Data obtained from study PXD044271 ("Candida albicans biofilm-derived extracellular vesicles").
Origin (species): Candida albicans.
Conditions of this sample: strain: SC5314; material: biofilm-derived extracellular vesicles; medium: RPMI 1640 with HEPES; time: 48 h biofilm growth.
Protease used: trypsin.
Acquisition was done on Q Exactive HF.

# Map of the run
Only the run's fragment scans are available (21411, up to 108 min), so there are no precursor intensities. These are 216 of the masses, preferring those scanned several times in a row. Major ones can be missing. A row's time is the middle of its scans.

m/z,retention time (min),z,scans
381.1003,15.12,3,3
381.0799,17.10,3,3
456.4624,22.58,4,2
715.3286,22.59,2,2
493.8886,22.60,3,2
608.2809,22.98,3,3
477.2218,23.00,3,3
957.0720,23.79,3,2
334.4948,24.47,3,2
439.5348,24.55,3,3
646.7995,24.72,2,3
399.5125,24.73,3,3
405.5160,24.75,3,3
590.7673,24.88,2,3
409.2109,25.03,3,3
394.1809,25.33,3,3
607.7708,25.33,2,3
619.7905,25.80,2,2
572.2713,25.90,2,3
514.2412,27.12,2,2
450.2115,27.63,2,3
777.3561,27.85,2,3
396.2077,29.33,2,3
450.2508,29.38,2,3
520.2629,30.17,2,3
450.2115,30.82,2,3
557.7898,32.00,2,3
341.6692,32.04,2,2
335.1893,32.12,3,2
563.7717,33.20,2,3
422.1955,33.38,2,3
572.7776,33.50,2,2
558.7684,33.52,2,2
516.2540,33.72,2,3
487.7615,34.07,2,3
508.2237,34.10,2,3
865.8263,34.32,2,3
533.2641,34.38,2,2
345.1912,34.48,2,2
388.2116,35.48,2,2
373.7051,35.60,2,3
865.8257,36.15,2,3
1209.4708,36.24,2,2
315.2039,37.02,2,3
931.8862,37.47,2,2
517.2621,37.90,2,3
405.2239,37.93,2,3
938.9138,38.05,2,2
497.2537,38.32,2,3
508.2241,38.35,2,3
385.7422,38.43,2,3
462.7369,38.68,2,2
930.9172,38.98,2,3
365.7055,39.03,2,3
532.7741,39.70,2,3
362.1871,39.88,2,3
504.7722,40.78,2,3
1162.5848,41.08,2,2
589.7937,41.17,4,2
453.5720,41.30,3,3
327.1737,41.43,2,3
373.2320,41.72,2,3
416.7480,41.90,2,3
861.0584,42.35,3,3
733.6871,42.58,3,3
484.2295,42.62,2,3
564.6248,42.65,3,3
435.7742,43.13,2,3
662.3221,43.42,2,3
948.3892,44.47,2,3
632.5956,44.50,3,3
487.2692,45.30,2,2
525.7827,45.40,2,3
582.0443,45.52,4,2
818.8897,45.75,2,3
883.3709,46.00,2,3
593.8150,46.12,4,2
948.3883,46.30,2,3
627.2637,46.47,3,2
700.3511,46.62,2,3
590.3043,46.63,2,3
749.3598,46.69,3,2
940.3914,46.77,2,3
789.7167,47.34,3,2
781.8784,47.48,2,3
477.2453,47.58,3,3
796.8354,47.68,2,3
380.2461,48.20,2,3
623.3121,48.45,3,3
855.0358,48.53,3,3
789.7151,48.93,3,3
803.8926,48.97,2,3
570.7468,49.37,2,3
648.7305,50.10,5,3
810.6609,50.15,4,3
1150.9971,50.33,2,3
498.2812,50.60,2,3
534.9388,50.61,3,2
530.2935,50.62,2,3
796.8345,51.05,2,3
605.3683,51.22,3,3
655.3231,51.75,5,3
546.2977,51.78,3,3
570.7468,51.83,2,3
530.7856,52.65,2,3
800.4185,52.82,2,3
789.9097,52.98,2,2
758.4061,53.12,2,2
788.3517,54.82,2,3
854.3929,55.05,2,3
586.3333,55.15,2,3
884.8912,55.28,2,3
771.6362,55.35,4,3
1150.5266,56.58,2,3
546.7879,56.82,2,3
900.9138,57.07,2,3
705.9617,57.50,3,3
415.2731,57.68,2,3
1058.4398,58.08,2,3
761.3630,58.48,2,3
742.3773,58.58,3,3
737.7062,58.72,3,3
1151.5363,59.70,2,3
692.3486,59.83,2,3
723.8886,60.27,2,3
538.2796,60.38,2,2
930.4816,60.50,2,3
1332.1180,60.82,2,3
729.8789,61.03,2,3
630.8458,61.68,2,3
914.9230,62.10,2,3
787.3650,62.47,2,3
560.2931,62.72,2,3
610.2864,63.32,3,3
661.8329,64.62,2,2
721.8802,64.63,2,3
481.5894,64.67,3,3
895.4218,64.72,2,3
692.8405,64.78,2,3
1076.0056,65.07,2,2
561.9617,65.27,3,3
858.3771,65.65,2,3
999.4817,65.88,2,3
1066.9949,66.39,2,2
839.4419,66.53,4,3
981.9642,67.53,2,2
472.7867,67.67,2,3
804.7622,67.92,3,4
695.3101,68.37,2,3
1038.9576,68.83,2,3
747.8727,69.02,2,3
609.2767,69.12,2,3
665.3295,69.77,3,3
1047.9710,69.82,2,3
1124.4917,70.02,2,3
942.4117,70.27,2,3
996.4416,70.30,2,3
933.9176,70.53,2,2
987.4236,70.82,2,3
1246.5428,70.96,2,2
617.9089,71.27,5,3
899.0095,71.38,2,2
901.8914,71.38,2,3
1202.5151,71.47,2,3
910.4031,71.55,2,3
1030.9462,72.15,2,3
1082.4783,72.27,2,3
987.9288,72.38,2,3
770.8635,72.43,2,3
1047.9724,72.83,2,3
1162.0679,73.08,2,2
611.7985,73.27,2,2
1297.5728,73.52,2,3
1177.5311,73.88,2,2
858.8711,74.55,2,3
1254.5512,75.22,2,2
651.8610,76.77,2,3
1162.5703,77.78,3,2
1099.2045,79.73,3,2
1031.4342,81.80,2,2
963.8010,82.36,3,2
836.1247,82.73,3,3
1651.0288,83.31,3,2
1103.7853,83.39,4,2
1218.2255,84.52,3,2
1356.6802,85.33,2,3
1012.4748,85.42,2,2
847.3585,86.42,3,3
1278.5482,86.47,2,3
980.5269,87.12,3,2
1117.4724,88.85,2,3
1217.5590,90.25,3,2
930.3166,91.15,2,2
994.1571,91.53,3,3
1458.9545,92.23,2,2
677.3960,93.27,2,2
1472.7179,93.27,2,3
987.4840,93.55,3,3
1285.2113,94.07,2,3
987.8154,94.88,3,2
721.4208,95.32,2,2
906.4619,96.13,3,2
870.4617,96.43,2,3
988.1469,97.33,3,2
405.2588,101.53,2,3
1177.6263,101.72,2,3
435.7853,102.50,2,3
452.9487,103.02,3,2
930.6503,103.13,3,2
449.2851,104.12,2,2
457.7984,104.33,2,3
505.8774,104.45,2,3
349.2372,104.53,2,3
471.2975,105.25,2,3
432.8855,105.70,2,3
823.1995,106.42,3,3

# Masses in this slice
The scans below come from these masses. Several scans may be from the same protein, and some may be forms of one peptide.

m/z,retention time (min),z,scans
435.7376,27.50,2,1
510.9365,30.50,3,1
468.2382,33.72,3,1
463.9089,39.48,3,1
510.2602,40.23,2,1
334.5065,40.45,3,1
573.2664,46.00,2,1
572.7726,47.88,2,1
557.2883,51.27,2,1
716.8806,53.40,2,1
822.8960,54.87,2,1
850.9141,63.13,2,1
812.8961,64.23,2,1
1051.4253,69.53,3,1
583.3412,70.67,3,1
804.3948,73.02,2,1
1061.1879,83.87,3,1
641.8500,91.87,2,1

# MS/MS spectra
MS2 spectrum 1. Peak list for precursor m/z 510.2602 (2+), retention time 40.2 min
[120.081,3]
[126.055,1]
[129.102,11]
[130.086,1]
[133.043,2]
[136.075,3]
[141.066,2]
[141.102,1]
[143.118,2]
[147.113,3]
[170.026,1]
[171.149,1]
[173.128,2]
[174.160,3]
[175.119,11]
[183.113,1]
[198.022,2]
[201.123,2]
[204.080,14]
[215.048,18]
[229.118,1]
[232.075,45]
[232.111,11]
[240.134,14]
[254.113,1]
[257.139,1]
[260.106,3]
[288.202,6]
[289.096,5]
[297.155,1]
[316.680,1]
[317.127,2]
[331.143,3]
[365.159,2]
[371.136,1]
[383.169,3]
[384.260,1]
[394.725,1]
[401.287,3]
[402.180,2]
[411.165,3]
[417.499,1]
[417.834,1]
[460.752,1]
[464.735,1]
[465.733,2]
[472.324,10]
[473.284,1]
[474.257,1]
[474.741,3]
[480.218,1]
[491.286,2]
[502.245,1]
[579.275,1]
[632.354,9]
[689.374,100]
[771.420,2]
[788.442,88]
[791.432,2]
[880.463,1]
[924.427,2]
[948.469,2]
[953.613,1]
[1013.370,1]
Best match: AC(cam)VGC(cam)AIIR
How sure: confident, 99%
Other candidates: none
Interpreted peaks: 133.043 = C(cam) immonium, 175.119 = y1, 204.080 = a2, 232.075 = b2, 232.111 = internal C(cam)V-CO, 260.106 = internal C(cam)V, 288.202 = y2, 289.096 = internal GC(cam)A, 316.680 = y5 2+, 317.127 = internal C(cam)VG, 331.143 = b3, 384.260 = y3-NH3, 394.725 = y7 2+, 401.287 = y3, 402.180 = internal GC(cam)AI, 472.324 = y4, 474.741 = y8 2+, 632.354 = y5, 689.374 = y6, 771.420 = y7-NH3, 788.442 = y7, 948.469 = y8

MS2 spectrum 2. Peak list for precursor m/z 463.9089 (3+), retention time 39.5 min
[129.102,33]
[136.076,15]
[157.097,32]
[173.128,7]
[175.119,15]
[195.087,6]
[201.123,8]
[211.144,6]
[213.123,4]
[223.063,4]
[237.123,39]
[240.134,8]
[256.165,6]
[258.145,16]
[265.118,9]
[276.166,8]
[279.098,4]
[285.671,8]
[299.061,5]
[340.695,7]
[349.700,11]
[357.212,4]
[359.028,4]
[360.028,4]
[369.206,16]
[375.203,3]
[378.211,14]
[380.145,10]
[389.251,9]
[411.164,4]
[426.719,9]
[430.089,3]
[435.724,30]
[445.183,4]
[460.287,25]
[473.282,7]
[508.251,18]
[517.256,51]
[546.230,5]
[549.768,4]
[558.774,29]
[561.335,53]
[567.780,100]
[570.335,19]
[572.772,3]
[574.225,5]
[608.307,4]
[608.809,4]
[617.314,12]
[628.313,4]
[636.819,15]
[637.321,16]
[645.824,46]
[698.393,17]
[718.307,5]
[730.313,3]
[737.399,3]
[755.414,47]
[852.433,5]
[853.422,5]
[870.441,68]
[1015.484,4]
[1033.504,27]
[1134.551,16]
Best match: LKDMDDVPAQVR via the M+3 peak
How sure: probable, 85%
Other candidates: none
Interpreted peaks: 175.119 = y1, 285.671 = y5 2+, 357.212 = b3, 473.282 = y4, 570.335 = y5, 628.313 = y11-H2O 2+, 718.307 = b6

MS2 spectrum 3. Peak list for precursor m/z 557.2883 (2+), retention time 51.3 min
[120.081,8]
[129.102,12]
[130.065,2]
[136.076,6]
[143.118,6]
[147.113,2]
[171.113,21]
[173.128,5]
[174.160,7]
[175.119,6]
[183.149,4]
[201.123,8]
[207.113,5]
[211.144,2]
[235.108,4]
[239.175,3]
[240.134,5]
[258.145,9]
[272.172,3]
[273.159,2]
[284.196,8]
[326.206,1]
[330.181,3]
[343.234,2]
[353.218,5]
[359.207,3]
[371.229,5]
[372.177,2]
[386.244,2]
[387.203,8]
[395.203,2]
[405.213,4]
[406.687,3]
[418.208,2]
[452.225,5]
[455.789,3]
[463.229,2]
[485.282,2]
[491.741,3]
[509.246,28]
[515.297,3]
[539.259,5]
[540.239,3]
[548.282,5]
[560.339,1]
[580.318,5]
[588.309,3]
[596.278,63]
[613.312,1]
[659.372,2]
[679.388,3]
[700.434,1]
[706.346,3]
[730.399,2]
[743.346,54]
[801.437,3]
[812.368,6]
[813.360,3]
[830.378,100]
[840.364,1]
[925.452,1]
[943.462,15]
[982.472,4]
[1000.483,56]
Best match: IGLSFSGGGYR
How sure: confident, 99%
Other candidates: none
Interpreted peaks: 120.081 = F immonium, 136.076 = Y immonium, 143.118 = a2, 171.113 = b2, 173.128 = internal LS-CO, 175.119 = y1, 201.123 = internal LS, 207.113 = internal SF-CO, 235.108 = internal SF, 240.134 = internal GLS-H2O, 258.145 = internal GLS, 284.196 = b3, 343.234 = a4, 353.218 = b4-H2O, 371.229 = b4, 372.177 = y7 2+, 395.203 = y3, 405.213 = internal GLSF, 406.687 = y8-H2O 2+, 452.225 = y4, 463.229 = y9-H2O 2+, 491.741 = y10-H2O 2+, 509.246 = y5, 548.282 = parent-H2O 2+, 596.278 = y6, 743.346 = y7, 812.368 = y8-H2O, 813.360 = y8-NH3, 830.378 = y8, 925.452 = y9-H2O, 943.462 = y9, 982.472 = y10-H2O, 1000.483 = y10

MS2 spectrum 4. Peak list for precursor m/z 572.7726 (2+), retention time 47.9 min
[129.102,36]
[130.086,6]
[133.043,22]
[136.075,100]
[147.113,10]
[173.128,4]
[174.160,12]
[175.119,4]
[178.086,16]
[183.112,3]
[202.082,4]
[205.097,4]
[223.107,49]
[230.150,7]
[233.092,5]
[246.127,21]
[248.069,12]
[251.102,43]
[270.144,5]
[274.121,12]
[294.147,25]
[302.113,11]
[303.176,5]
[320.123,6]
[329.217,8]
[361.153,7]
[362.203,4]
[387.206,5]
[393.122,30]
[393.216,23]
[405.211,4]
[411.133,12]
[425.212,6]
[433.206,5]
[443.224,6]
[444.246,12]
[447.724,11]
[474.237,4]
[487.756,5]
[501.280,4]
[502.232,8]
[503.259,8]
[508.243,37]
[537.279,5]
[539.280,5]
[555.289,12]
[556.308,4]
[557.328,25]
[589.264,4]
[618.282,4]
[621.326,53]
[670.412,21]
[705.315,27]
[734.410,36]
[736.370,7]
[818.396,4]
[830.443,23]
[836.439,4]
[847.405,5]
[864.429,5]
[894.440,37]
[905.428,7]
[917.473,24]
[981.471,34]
Best match: YSC(cam)LLDVM(ox)K
How sure: confident, 99%
Other candidates: none
Interpreted peaks: 129.102 = y1-H2O, 130.086 = y1-NH3, 133.043 = C(cam) immonium, 136.075 = Y immonium, 147.113 = y1, 223.107 = a2, 230.150 = y2-CH4SO, 233.092 = b2-H2O, 246.127 = internal C(cam)L-CO, 248.069 = internal SC(cam), 251.102 = b2, 274.121 = internal C(cam)L, 294.147 = y2, 329.217 = y3-CH4SO, 361.153 = internal SC(cam)L, 387.206 = internal C(cam)LL, 393.122 = b3-H2O, 393.216 = y3, 411.133 = b3, 444.246 = y4-CH4SO, 447.724 = y7 2+, 474.237 = internal SC(cam)LL, 502.232 = internal C(cam)LLD, 508.243 = y4, 557.328 = y5-CH4SO, 621.326 = y5, 670.412 = y6-CH4SO, 734.410 = y6, 830.443 = y7-CH4SO, 894.440 = y7, 917.473 = y8-CH4SO, 981.471 = y8
Likely interfering peptide: QISNLQQSISDAEQR [z=3] - 175.119 = y1, 303.176 = y2, 443.224 = b4, 503.259 = y4, 556.308 = b5, 618.282 = y5, 705.315 = y6, 818.396 = y7, 905.428 = y8

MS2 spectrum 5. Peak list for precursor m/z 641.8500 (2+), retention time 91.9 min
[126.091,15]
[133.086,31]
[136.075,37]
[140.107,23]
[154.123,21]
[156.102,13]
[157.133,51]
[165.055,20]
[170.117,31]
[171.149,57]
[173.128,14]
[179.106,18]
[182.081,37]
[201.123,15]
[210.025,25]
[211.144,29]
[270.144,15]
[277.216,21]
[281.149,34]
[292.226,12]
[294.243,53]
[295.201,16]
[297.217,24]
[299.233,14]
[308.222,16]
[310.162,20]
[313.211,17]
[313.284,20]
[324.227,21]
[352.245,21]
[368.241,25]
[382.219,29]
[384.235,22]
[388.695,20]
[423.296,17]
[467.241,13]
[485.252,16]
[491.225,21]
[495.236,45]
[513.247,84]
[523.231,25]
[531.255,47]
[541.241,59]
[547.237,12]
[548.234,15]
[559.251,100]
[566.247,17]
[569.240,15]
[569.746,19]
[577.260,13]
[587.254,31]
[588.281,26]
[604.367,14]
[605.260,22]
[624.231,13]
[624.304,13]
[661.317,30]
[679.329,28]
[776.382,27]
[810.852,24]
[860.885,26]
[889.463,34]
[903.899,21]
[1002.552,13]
Best match: TSVYDIPLLVY
How sure: confident, 99%
Other candidates: none
Interpreted peaks: 136.075 = Y immonium, 182.081 = y1, 270.144 = b3-H2O, 281.149 = y2, 548.234 = b5-H2O, 566.247 = b5, 604.367 = y5, 661.317 = b6-H2O, 679.329 = b6, 776.382 = b7, 889.463 = b8, 1002.552 = b9

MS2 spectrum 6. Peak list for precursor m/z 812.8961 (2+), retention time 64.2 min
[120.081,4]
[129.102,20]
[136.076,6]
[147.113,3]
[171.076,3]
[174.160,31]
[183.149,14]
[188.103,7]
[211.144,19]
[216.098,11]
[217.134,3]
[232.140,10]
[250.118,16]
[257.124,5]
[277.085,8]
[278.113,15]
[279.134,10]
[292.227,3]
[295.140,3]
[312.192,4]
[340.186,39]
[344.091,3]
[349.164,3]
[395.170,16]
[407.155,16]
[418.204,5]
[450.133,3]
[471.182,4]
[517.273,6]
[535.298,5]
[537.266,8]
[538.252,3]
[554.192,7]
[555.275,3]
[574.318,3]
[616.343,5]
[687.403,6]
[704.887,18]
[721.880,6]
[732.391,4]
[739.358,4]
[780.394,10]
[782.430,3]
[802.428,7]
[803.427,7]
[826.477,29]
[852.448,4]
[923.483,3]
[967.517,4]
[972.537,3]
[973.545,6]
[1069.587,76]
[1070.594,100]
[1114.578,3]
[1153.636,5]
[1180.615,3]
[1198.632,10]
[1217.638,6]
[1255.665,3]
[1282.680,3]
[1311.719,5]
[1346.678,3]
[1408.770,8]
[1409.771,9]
Best match: NYEM(ox)PFPIVVADGR via the M+1 peak
How sure: confident, 99%
Other candidates: none
Interpreted peaks: 120.081 = F immonium, 136.076 = Y immonium, 232.140 = y2, 250.118 = a2, 278.113 = b2, 407.155 = b3, 418.204 = y4, 517.273 = y5, 554.192 = b4, 616.343 = y6, 780.394 = parent-CH4SO 2+, 826.477 = y8, 973.545 = y9, 1070.594 = y10, 1153.636 = y11-CH4SO, 1217.638 = y11, 1282.680 = y12-CH4SO, 1346.678 = y12

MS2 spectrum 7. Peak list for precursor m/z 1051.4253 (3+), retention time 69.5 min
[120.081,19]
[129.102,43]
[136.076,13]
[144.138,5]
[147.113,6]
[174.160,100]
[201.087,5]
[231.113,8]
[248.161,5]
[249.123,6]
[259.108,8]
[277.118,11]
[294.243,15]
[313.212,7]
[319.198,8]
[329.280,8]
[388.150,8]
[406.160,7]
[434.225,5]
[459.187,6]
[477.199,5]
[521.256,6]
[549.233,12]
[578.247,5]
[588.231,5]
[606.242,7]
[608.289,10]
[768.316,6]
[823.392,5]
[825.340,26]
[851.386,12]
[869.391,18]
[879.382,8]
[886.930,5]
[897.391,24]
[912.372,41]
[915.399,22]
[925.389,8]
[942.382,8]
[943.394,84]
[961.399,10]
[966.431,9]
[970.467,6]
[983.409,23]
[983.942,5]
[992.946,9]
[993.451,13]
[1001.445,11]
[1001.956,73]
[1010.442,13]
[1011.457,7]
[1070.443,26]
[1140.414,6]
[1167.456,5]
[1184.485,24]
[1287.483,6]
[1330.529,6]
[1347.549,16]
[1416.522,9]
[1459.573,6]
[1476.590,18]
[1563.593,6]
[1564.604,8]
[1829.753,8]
Best match: EFEAETSEC(cam)GFEFIEYNSASGC(cam)SSDATK
How sure: confident, 99%
Other candidates: none
Interpreted peaks: 120.081 = F immonium, 129.102 = y1-H2O, 136.076 = Y immonium, 147.113 = y1, 248.161 = y2, 249.123 = a2, 259.108 = b2-H2O, 277.118 = b2, 319.198 = y3, 388.150 = b3-H2O, 406.160 = b3, 434.225 = y4, 459.187 = b4-H2O, 477.199 = b4, 521.256 = y5, 578.247 = a5, 588.231 = b5-H2O, 606.242 = b5, 608.289 = y6, 768.316 = y7, 825.340 = y8, 912.372 = y9, 983.409 = y10, 1070.443 = y11, 1140.414 = b10, 1167.456 = y12-NH3, 1184.485 = y12, 1287.483 = b11, 1330.529 = y13-NH3, 1347.549 = y13, 1416.522 = b12, 1459.573 = y14-NH3, 1476.590 = y14, 1563.593 = b13, 1564.604 = b13 isotope

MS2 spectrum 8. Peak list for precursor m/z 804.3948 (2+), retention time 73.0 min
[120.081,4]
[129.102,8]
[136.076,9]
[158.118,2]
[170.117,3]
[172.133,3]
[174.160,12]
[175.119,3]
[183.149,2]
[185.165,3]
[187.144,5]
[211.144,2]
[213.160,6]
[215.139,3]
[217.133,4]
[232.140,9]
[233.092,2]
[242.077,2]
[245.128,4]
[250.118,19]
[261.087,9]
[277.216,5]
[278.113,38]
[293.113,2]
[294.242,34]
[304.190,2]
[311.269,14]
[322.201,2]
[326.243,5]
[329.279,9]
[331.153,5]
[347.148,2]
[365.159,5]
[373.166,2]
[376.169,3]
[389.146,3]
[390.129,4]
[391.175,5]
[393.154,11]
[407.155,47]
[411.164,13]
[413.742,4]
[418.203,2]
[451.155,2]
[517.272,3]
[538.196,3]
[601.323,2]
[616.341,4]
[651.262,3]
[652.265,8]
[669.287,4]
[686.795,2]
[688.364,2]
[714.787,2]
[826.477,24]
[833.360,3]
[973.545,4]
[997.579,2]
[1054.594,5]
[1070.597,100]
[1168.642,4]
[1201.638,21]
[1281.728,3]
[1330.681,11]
Best match: NYEMPFPIVVADGR
How sure: confident, 99%
Other candidates: none
Interpreted peaks: 120.081 = F immonium, 136.076 = Y immonium, 175.119 = y1, 183.149 = internal PI-CO, 185.165 = internal IV-CO, 211.144 = internal PI, 213.160 = internal IV, 217.133 = internal PF-CO, 232.140 = y2, 245.128 = internal PF, 250.118 = a2, 261.087 = b2-NH3, 278.113 = b2, 293.113 = internal YE, 376.169 = internal MPF, 389.146 = b3-H2O, 390.129 = b3-NH3, 407.155 = b3, 413.742 = y8 2+, 418.203 = y4, 517.272 = y5, 538.196 = b4, 601.323 = y11 2+, 616.341 = y6, 826.477 = y8, 973.545 = y9, 1070.597 = y10, 1201.638 = y11, 1330.681 = y12

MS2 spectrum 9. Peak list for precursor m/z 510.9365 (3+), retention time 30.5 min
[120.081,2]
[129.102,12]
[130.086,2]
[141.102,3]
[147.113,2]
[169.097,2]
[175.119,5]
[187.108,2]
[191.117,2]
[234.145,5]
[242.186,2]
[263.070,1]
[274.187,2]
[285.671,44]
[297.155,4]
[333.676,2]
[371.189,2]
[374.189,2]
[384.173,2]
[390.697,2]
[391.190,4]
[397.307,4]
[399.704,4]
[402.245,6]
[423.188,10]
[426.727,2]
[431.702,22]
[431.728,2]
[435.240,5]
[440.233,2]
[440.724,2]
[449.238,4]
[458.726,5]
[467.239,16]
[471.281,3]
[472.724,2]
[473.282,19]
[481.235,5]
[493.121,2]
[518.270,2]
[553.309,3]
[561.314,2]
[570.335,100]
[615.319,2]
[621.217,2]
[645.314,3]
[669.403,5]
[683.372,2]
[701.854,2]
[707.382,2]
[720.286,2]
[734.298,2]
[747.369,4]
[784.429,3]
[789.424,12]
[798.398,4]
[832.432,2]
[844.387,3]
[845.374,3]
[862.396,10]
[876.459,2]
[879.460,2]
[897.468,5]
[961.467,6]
Best match: KLKDM(ox)DDVPAQVR
How sure: confident, 99%
Other candidates: none
Interpreted peaks: 141.102 = internal PA-CO, 169.097 = internal PA, 175.119 = y1, 242.186 = b2, 263.070 = internal DM(ox), 274.187 = y2, 285.671 = y5 2+, 297.155 = internal PAQ, 374.189 = b6 2+, 402.245 = y3, 423.188 = b7-NH3 2+, 431.702 = b7 2+, 472.724 = b8-NH3 2+, 473.282 = y4, 481.235 = b8 2+, 493.121 = internal DM(ox)DD, 553.309 = y5-NH3, 570.335 = y5, 615.319 = b5-NH3, 645.314 = y11 2+, 669.403 = y6, 683.372 = b6-CH4SO, 701.854 = y12 2+, 747.369 = b6, 784.429 = y7, 798.398 = b7-CH4SO, 844.387 = b7-H2O, 845.374 = b7-NH3, 862.396 = b7, 897.468 = b8-CH4SO, 961.467 = b8

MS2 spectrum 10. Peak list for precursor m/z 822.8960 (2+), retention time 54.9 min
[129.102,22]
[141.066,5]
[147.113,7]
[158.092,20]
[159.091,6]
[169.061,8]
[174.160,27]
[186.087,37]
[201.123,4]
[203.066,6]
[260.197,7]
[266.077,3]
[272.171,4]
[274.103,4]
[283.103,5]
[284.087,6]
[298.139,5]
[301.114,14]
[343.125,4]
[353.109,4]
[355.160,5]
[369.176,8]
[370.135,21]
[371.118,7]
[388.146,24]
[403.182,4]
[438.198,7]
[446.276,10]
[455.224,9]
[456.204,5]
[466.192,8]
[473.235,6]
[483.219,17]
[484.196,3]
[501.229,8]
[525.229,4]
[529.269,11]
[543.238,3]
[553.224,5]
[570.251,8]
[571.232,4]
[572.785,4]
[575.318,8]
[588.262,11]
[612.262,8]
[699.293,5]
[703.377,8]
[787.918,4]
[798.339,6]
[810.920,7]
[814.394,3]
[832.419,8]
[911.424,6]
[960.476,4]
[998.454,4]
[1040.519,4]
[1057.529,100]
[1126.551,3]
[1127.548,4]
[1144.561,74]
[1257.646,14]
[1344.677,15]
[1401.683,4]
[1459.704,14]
Best match: NADSLSPQEQEWLK
How sure: confident, 99%
Other candidates: none
Interpreted peaks: 129.102 = y1-H2O, 147.113 = y1, 158.092 = a2, 159.091 = W immonium, 169.061 = b2-NH3, 186.087 = b2, 201.123 = internal SL, 203.066 = internal DS, 260.197 = y2, 274.103 = internal ADS, 283.103 = b3-H2O, 284.087 = b3-NH3, 301.114 = b3, 355.160 = internal PQE, 370.135 = b4-H2O, 371.118 = b4-NH3, 388.146 = b4, 403.182 = internal DSLS, 446.276 = y3, 473.235 = a5, 483.219 = b5-H2O, 501.229 = b5, 529.269 = y8 2+, 570.251 = b6-H2O, 571.232 = b6-NH3, 572.785 = y9 2+, 575.318 = y4, 588.262 = b6, 612.262 = internal PQEQE, 703.377 = y5, 798.339 = internal PQEQEW, 832.419 = y6, 960.476 = y7, 1057.529 = y8, 1126.551 = y9-H2O, 1127.548 = y9-H2O isotope, 1144.561 = y9, 1257.646 = y10, 1344.677 = y11, 1459.704 = y12

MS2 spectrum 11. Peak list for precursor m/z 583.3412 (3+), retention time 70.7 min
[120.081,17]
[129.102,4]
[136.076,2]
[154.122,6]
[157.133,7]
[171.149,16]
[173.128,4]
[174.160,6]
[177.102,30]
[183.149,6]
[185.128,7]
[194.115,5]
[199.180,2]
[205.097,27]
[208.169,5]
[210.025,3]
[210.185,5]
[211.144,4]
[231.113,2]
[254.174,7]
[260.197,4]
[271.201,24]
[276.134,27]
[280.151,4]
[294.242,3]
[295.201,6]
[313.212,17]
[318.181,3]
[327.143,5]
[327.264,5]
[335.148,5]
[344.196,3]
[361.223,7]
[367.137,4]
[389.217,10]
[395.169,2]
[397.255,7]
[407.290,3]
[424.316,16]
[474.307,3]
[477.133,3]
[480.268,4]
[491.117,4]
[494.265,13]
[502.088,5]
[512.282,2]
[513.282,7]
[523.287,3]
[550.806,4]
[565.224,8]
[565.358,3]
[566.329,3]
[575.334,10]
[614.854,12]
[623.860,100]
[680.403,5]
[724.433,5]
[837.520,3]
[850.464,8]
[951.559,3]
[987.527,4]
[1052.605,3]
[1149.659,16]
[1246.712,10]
Best match: GFAILPPTNIVLDHLK
How sure: confident, 99%
Other candidates: none
Interpreted peaks: 120.081 = F immonium, 129.102 = y1-H2O, 157.133 = internal AI-CO, 177.102 = a2, 183.149 = internal LP-CO, 185.128 = internal AI, 205.097 = b2, 211.144 = internal LP, 260.197 = y2, 276.134 = b3, 361.223 = a4, 389.217 = b4, 397.255 = y3, 512.282 = y4, 523.287 = internal PPTNI, 566.329 = y10-H2O 2+, 575.334 = y10 2+, 614.854 = y11-H2O 2+, 623.860 = y11 2+, 680.403 = y12 2+, 724.433 = y6, 837.520 = y7, 951.559 = y8, 1052.605 = y9, 1149.659 = y10, 1246.712 = y11

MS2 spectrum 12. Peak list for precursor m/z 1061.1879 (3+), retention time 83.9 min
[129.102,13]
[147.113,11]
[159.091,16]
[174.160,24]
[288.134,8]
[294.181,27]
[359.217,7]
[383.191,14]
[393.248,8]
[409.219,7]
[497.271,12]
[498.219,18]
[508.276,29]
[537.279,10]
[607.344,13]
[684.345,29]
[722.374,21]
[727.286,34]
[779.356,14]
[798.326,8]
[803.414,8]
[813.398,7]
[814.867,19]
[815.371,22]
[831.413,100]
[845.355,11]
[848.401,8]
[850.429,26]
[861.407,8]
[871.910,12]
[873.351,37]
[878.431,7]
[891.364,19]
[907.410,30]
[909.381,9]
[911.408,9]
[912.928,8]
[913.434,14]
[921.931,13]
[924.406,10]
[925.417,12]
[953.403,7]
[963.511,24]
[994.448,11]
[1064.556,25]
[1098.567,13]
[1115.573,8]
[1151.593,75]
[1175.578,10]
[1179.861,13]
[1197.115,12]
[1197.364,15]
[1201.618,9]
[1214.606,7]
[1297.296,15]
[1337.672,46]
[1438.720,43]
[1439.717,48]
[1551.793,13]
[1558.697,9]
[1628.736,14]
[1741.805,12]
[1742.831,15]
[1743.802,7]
Best match: ALSHQFFPGLDDGGDALTWSTLQDVDVFK via the M+2 peak
How sure: confident, 99%
Other candidates: none
Interpreted peaks: 129.102 = y1-H2O, 147.113 = y1, 159.091 = W immonium, 288.134 = internal TW, 294.181 = y2, 383.191 = internal PGLD, 393.248 = y3, 409.219 = b4, 498.219 = internal PGLDD, 508.276 = y4, 537.279 = b5, 607.344 = y5, 684.345 = b6, 722.374 = y6, 779.356 = b15 2+, 803.414 = y14-NH3 2+, 813.398 = b7-H2O, 814.867 = b16 2+, 815.371 = b16 2+ isotope, 831.413 = b7, 850.429 = y7, 912.928 = b18-H2O 2+, 913.434 = b18-H2O 2+ isotope, 921.931 = b18 2+, 963.511 = y8, 1064.556 = y9, 1098.567 = b10, 1151.593 = y10, 1337.672 = y11, 1438.720 = y12, 1439.717 = y12 isotope, 1551.793 = y13, 1628.736 = b16, 1741.805 = b17

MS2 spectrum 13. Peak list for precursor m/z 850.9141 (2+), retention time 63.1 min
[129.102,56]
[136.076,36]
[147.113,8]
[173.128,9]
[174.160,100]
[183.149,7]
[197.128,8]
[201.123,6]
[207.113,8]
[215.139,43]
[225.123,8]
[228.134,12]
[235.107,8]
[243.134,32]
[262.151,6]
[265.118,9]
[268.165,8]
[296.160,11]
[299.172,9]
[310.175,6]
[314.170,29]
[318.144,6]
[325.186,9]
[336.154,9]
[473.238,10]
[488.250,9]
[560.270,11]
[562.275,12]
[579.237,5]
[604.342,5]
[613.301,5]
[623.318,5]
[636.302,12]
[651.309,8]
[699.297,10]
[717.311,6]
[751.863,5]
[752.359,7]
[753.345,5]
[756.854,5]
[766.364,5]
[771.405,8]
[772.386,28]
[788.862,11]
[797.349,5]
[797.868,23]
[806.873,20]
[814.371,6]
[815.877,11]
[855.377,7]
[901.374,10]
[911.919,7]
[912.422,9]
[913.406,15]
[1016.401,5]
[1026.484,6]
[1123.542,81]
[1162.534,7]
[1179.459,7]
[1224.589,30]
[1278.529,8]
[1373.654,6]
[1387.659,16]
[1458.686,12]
Best match: ELAYTPINYYYYK
How sure: confident, 99%
Other candidates: none
Interpreted peaks: 129.102 = y1-H2O, 136.076 = Y immonium, 147.113 = y1, 207.113 = internal AY-CO, 215.139 = a2, 225.123 = b2-H2O, 228.134 = internal IN, 235.107 = internal AY, 243.134 = b2, 265.118 = internal YT, 296.160 = b3-H2O, 310.175 = y2, 314.170 = b3, 318.144 = internal AYT-H2O, 325.186 = internal PIN, 336.154 = internal AYT, 473.238 = y3, 488.250 = internal PINY, 560.270 = b5-H2O, 562.275 = y8 2+, 636.302 = y4, 651.309 = internal PINYY, 814.371 = internal PINYYY, 913.406 = y6, 1026.484 = y7, 1123.542 = y8, 1224.589 = y9, 1387.659 = y10, 1458.686 = y11

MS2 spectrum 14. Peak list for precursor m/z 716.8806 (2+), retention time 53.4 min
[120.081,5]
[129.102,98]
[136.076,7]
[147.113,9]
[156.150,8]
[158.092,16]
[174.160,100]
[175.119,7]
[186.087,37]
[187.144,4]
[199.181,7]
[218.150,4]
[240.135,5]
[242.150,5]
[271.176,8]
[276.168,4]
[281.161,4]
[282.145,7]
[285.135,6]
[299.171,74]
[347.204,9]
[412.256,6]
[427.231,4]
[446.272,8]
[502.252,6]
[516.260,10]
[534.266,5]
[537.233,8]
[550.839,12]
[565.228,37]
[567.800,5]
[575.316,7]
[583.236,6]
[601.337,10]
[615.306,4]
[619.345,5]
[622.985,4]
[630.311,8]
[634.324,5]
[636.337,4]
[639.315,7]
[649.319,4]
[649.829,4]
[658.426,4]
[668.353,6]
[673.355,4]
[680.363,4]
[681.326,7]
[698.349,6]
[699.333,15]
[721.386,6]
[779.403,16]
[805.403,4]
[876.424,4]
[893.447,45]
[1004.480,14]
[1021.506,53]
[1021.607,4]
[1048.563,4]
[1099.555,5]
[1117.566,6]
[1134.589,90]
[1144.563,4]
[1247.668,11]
Best match: NAIIQNGFEVATR
How sure: confident, 99%
Other candidates: none
Interpreted peaks: 120.081 = F immonium, 158.092 = a2, 175.119 = y1, 186.087 = b2, 242.150 = internal IQ, 271.176 = a3, 276.168 = y2, 281.161 = b3-H2O, 282.145 = b3-NH3, 299.171 = b3, 347.204 = y3, 412.256 = b4, 446.272 = y4, 502.252 = y9-H2O 2+, 567.800 = y10 2+, 575.316 = y5, 779.403 = y7, 876.424 = y8-NH3, 893.447 = y8, 1004.480 = y9-NH3, 1021.506 = y9, 1117.566 = y10-NH3, 1134.589 = y10, 1247.668 = y11

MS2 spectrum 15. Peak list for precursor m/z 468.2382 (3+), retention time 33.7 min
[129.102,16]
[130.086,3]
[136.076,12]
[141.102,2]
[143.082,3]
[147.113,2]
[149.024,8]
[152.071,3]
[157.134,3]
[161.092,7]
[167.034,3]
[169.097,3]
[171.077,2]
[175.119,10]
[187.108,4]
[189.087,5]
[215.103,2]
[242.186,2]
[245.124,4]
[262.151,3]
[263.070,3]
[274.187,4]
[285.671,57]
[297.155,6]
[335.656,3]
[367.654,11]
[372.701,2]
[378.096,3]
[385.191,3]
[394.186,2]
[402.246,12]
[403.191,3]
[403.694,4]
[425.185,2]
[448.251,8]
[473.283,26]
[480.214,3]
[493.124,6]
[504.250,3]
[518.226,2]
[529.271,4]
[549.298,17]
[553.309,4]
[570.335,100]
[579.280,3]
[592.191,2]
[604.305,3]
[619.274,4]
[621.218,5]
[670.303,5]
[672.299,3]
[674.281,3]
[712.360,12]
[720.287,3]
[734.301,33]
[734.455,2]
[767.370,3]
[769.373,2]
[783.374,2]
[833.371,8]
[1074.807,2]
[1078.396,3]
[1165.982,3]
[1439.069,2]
Against scan 9, the neutral mass is about 128.09 Da lighter. Shared peaks include scan 9's y1, y2, y3, y4, y5 and y5 2+. Moved by the same mass, divided by the ion's charge: scan 9's b6 to 619.274 (b5 here), b7 to 734.301 (b6 here), b7 2+ to 367.654 (b6 2+ here), b8 to 833.371 (b7 here).
Best match: LKDM(ox)DDVPAQVR
How sure: confident, 99%
Other candidates: none
Interpreted peaks: 141.102 = internal PA-CO, 169.097 = internal PA, 175.119 = y1, 187.108 = internal DV-CO, 215.103 = internal DV, 242.186 = b2, 263.070 = internal DM(ox), 274.187 = y2, 285.671 = y5 2+, 297.155 = internal PAQ, 367.654 = b6 2+, 378.096 = internal DM(ox)D, 402.246 = y3, 473.283 = y4, 493.124 = internal DM(ox)DD, 504.250 = b4, 553.309 = y5-NH3, 570.335 = y5, 619.274 = b5, 670.303 = b6-CH4SO, 734.301 = b6, 769.373 = b7-CH4SO, 833.371 = b7

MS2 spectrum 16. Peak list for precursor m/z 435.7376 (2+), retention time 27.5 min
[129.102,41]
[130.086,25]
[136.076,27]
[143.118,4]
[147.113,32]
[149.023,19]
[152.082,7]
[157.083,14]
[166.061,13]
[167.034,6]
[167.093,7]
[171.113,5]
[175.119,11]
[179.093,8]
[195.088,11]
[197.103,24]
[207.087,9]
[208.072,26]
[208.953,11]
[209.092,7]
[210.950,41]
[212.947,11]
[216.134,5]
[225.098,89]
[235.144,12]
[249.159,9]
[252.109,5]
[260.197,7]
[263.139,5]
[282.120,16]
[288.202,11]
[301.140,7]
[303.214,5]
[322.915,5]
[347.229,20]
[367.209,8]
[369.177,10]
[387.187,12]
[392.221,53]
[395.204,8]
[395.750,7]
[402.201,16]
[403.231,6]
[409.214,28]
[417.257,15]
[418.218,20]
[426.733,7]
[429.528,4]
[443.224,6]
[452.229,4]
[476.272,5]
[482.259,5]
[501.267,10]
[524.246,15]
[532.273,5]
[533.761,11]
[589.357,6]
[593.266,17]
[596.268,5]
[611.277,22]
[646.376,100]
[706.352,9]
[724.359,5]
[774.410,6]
Best match: SHGIESIK
How sure: confident, 99%
Other candidates: none
Interpreted peaks: 129.102 = y1-H2O, 130.086 = y1-NH3, 143.118 = internal GI-CO, 147.113 = y1, 167.093 = internal HG-CO, 171.113 = internal GI, 195.088 = internal HG, 197.103 = a2, 207.087 = b2-H2O, 225.098 = b2, 260.197 = y2, 282.120 = b3, 347.229 = y3, 367.209 = a4, 387.187 = internal GIES, 392.221 = y7 2+, 395.204 = b4, 426.733 = parent-H2O 2+, 476.272 = y4, 524.246 = b5, 589.357 = y5, 593.266 = b6-H2O, 611.277 = b6, 646.376 = y6, 706.352 = b7-H2O, 724.359 = b7

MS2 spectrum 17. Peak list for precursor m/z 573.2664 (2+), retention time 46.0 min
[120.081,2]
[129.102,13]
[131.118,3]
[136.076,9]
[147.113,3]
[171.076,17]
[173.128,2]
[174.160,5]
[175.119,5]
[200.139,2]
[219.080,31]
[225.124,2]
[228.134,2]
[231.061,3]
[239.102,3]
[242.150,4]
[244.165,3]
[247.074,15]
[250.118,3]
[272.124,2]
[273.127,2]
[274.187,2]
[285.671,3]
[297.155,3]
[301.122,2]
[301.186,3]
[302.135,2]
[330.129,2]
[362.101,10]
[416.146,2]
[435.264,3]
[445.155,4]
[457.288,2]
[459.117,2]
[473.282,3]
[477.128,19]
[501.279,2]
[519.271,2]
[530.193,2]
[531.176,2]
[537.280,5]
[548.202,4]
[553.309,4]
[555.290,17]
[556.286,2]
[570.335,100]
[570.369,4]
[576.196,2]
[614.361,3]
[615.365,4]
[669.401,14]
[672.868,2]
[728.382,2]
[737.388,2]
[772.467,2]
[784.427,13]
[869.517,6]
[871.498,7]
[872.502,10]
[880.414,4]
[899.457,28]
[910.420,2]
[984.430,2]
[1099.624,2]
Relative to scan 15, this peptide measures about 257.17 Da lighter. Recurring here: that scan's y1, y2, y4, y5 and y5 2+. Shifted by that mass: that scan's b4 to 247.074 (b2 here), b5 to 362.101 (b3 here), b6 to 477.128 (b4 here), b7 to 576.196 (b5 here).
Best match: DMDDVPAQVR
How sure: confident, 99%
Other candidates: none
Interpreted peaks: 175.119 = y1, 200.139 = internal QV-CO, 219.080 = a2, 228.134 = internal QV, 231.061 = internal DD, 247.074 = b2, 274.187 = y2, 285.671 = y5 2+, 297.155 = internal PAQ, 330.129 = internal DDV, 362.101 = b3, 459.117 = b4-H2O, 473.282 = y4, 477.128 = b4, 548.202 = a5, 553.309 = y5-NH3, 570.335 = y5, 576.196 = b5, 669.401 = y6, 784.427 = y7, 899.457 = y8

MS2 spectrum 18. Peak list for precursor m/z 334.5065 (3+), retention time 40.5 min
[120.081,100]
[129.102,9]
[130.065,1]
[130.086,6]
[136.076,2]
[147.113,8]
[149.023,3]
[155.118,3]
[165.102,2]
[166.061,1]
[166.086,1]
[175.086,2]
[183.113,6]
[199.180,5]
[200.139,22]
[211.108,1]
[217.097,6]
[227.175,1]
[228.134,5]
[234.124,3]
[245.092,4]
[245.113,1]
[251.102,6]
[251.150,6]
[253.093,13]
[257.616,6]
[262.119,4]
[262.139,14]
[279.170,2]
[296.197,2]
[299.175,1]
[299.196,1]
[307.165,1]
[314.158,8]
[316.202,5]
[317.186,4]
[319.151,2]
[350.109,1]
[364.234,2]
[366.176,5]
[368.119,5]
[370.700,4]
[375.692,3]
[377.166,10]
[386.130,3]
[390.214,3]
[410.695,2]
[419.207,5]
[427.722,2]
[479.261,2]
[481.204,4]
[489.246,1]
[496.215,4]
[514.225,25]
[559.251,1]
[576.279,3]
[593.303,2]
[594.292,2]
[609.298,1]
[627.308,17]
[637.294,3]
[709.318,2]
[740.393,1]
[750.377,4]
Best match: FNLLHDDK
How sure: confident, 99%
Other candidates: none
Interpreted peaks: 120.081 = F immonium, 129.102 = y1-H2O, 130.086 = y1-NH3, 147.113 = y1, 199.180 = internal LL-CO, 200.139 = internal NL-CO, 227.175 = internal LL, 228.134 = internal NL, 234.124 = a2, 245.092 = b2-NH3, 245.113 = y2-NH3, 251.150 = internal LH, 253.093 = internal HD, 257.616 = y4 2+, 262.119 = b2, 262.139 = y2, 314.158 = y5 2+, 364.234 = internal LLH, 366.176 = internal LHD, 368.119 = internal HDD, 370.700 = y6 2+, 377.166 = y3, 419.207 = y7-NH3 2+, 427.722 = y7 2+, 479.261 = internal LLHD, 481.204 = internal LHDD, 496.215 = y4-H2O, 514.225 = y4, 609.298 = y5-H2O, 627.308 = y5, 740.393 = y6

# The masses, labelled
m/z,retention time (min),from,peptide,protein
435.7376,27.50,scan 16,SHGIESIK,PRN4
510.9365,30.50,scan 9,KLKDM(ox)DDVPAQVR,COI1
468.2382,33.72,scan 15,LKDM(ox)DDVPAQVR,COI1
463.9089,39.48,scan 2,LKDMDDVPAQVR via the M+3 peak,COI1
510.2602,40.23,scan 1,AC(cam)VGC(cam)AIIR,PLB3 (or a close relative)
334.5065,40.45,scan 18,FNLLHDDK,COI1
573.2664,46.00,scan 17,DMDDVPAQVR,COI1
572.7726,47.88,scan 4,YSC(cam)LLDVM(ox)K,COI1
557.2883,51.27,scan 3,IGLSFSGGGYR,PLB3
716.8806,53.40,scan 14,NAIIQNGFEVATR,PLB3
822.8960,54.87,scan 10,NADSLSPQEQEWLK,PLB3
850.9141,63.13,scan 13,ELAYTPINYYYYK,PRN4
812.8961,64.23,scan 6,NYEM(ox)PFPIVVADGR via the M+1 peak,PLB3
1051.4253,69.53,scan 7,EFEAETSEC(cam)GFEFIEYNSASGC(cam)SSDATK,COI1
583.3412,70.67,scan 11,GFAILPPTNIVLDHLK,COI1
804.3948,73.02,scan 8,NYEMPFPIVVADGR,PLB3
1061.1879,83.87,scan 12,ALSHQFFPGLDDGGDALTWSTLQDVDVFK via the M+2 peak,PLB3
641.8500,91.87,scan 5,TSVYDIPLLVY,PLB3

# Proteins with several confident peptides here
- Scans 1, 3, 5, 6, 8, 10, 12 and 14: 7 peptides of Lysophospholipase (PLB3, A0A1D8PU17). These scans cover residues 44-57, 94-104, 216-258, 488-498, 523-535 and 546-554 of its 632 residues. 1 of the peptides could also come from a close relative.
- Scans 2, 4, 7, 9, 11, 15, 17 and 18: 7 peptides of Coi1p (COI1, Q5A799). These scans cover residues 20-43, 116-152 and 159-171 of its 191 residues.
- Scans 13 and 16: 2 peptides of Prn4p (PRN4, Q5AA23). These scans cover residues 159-179 of its 328 residues.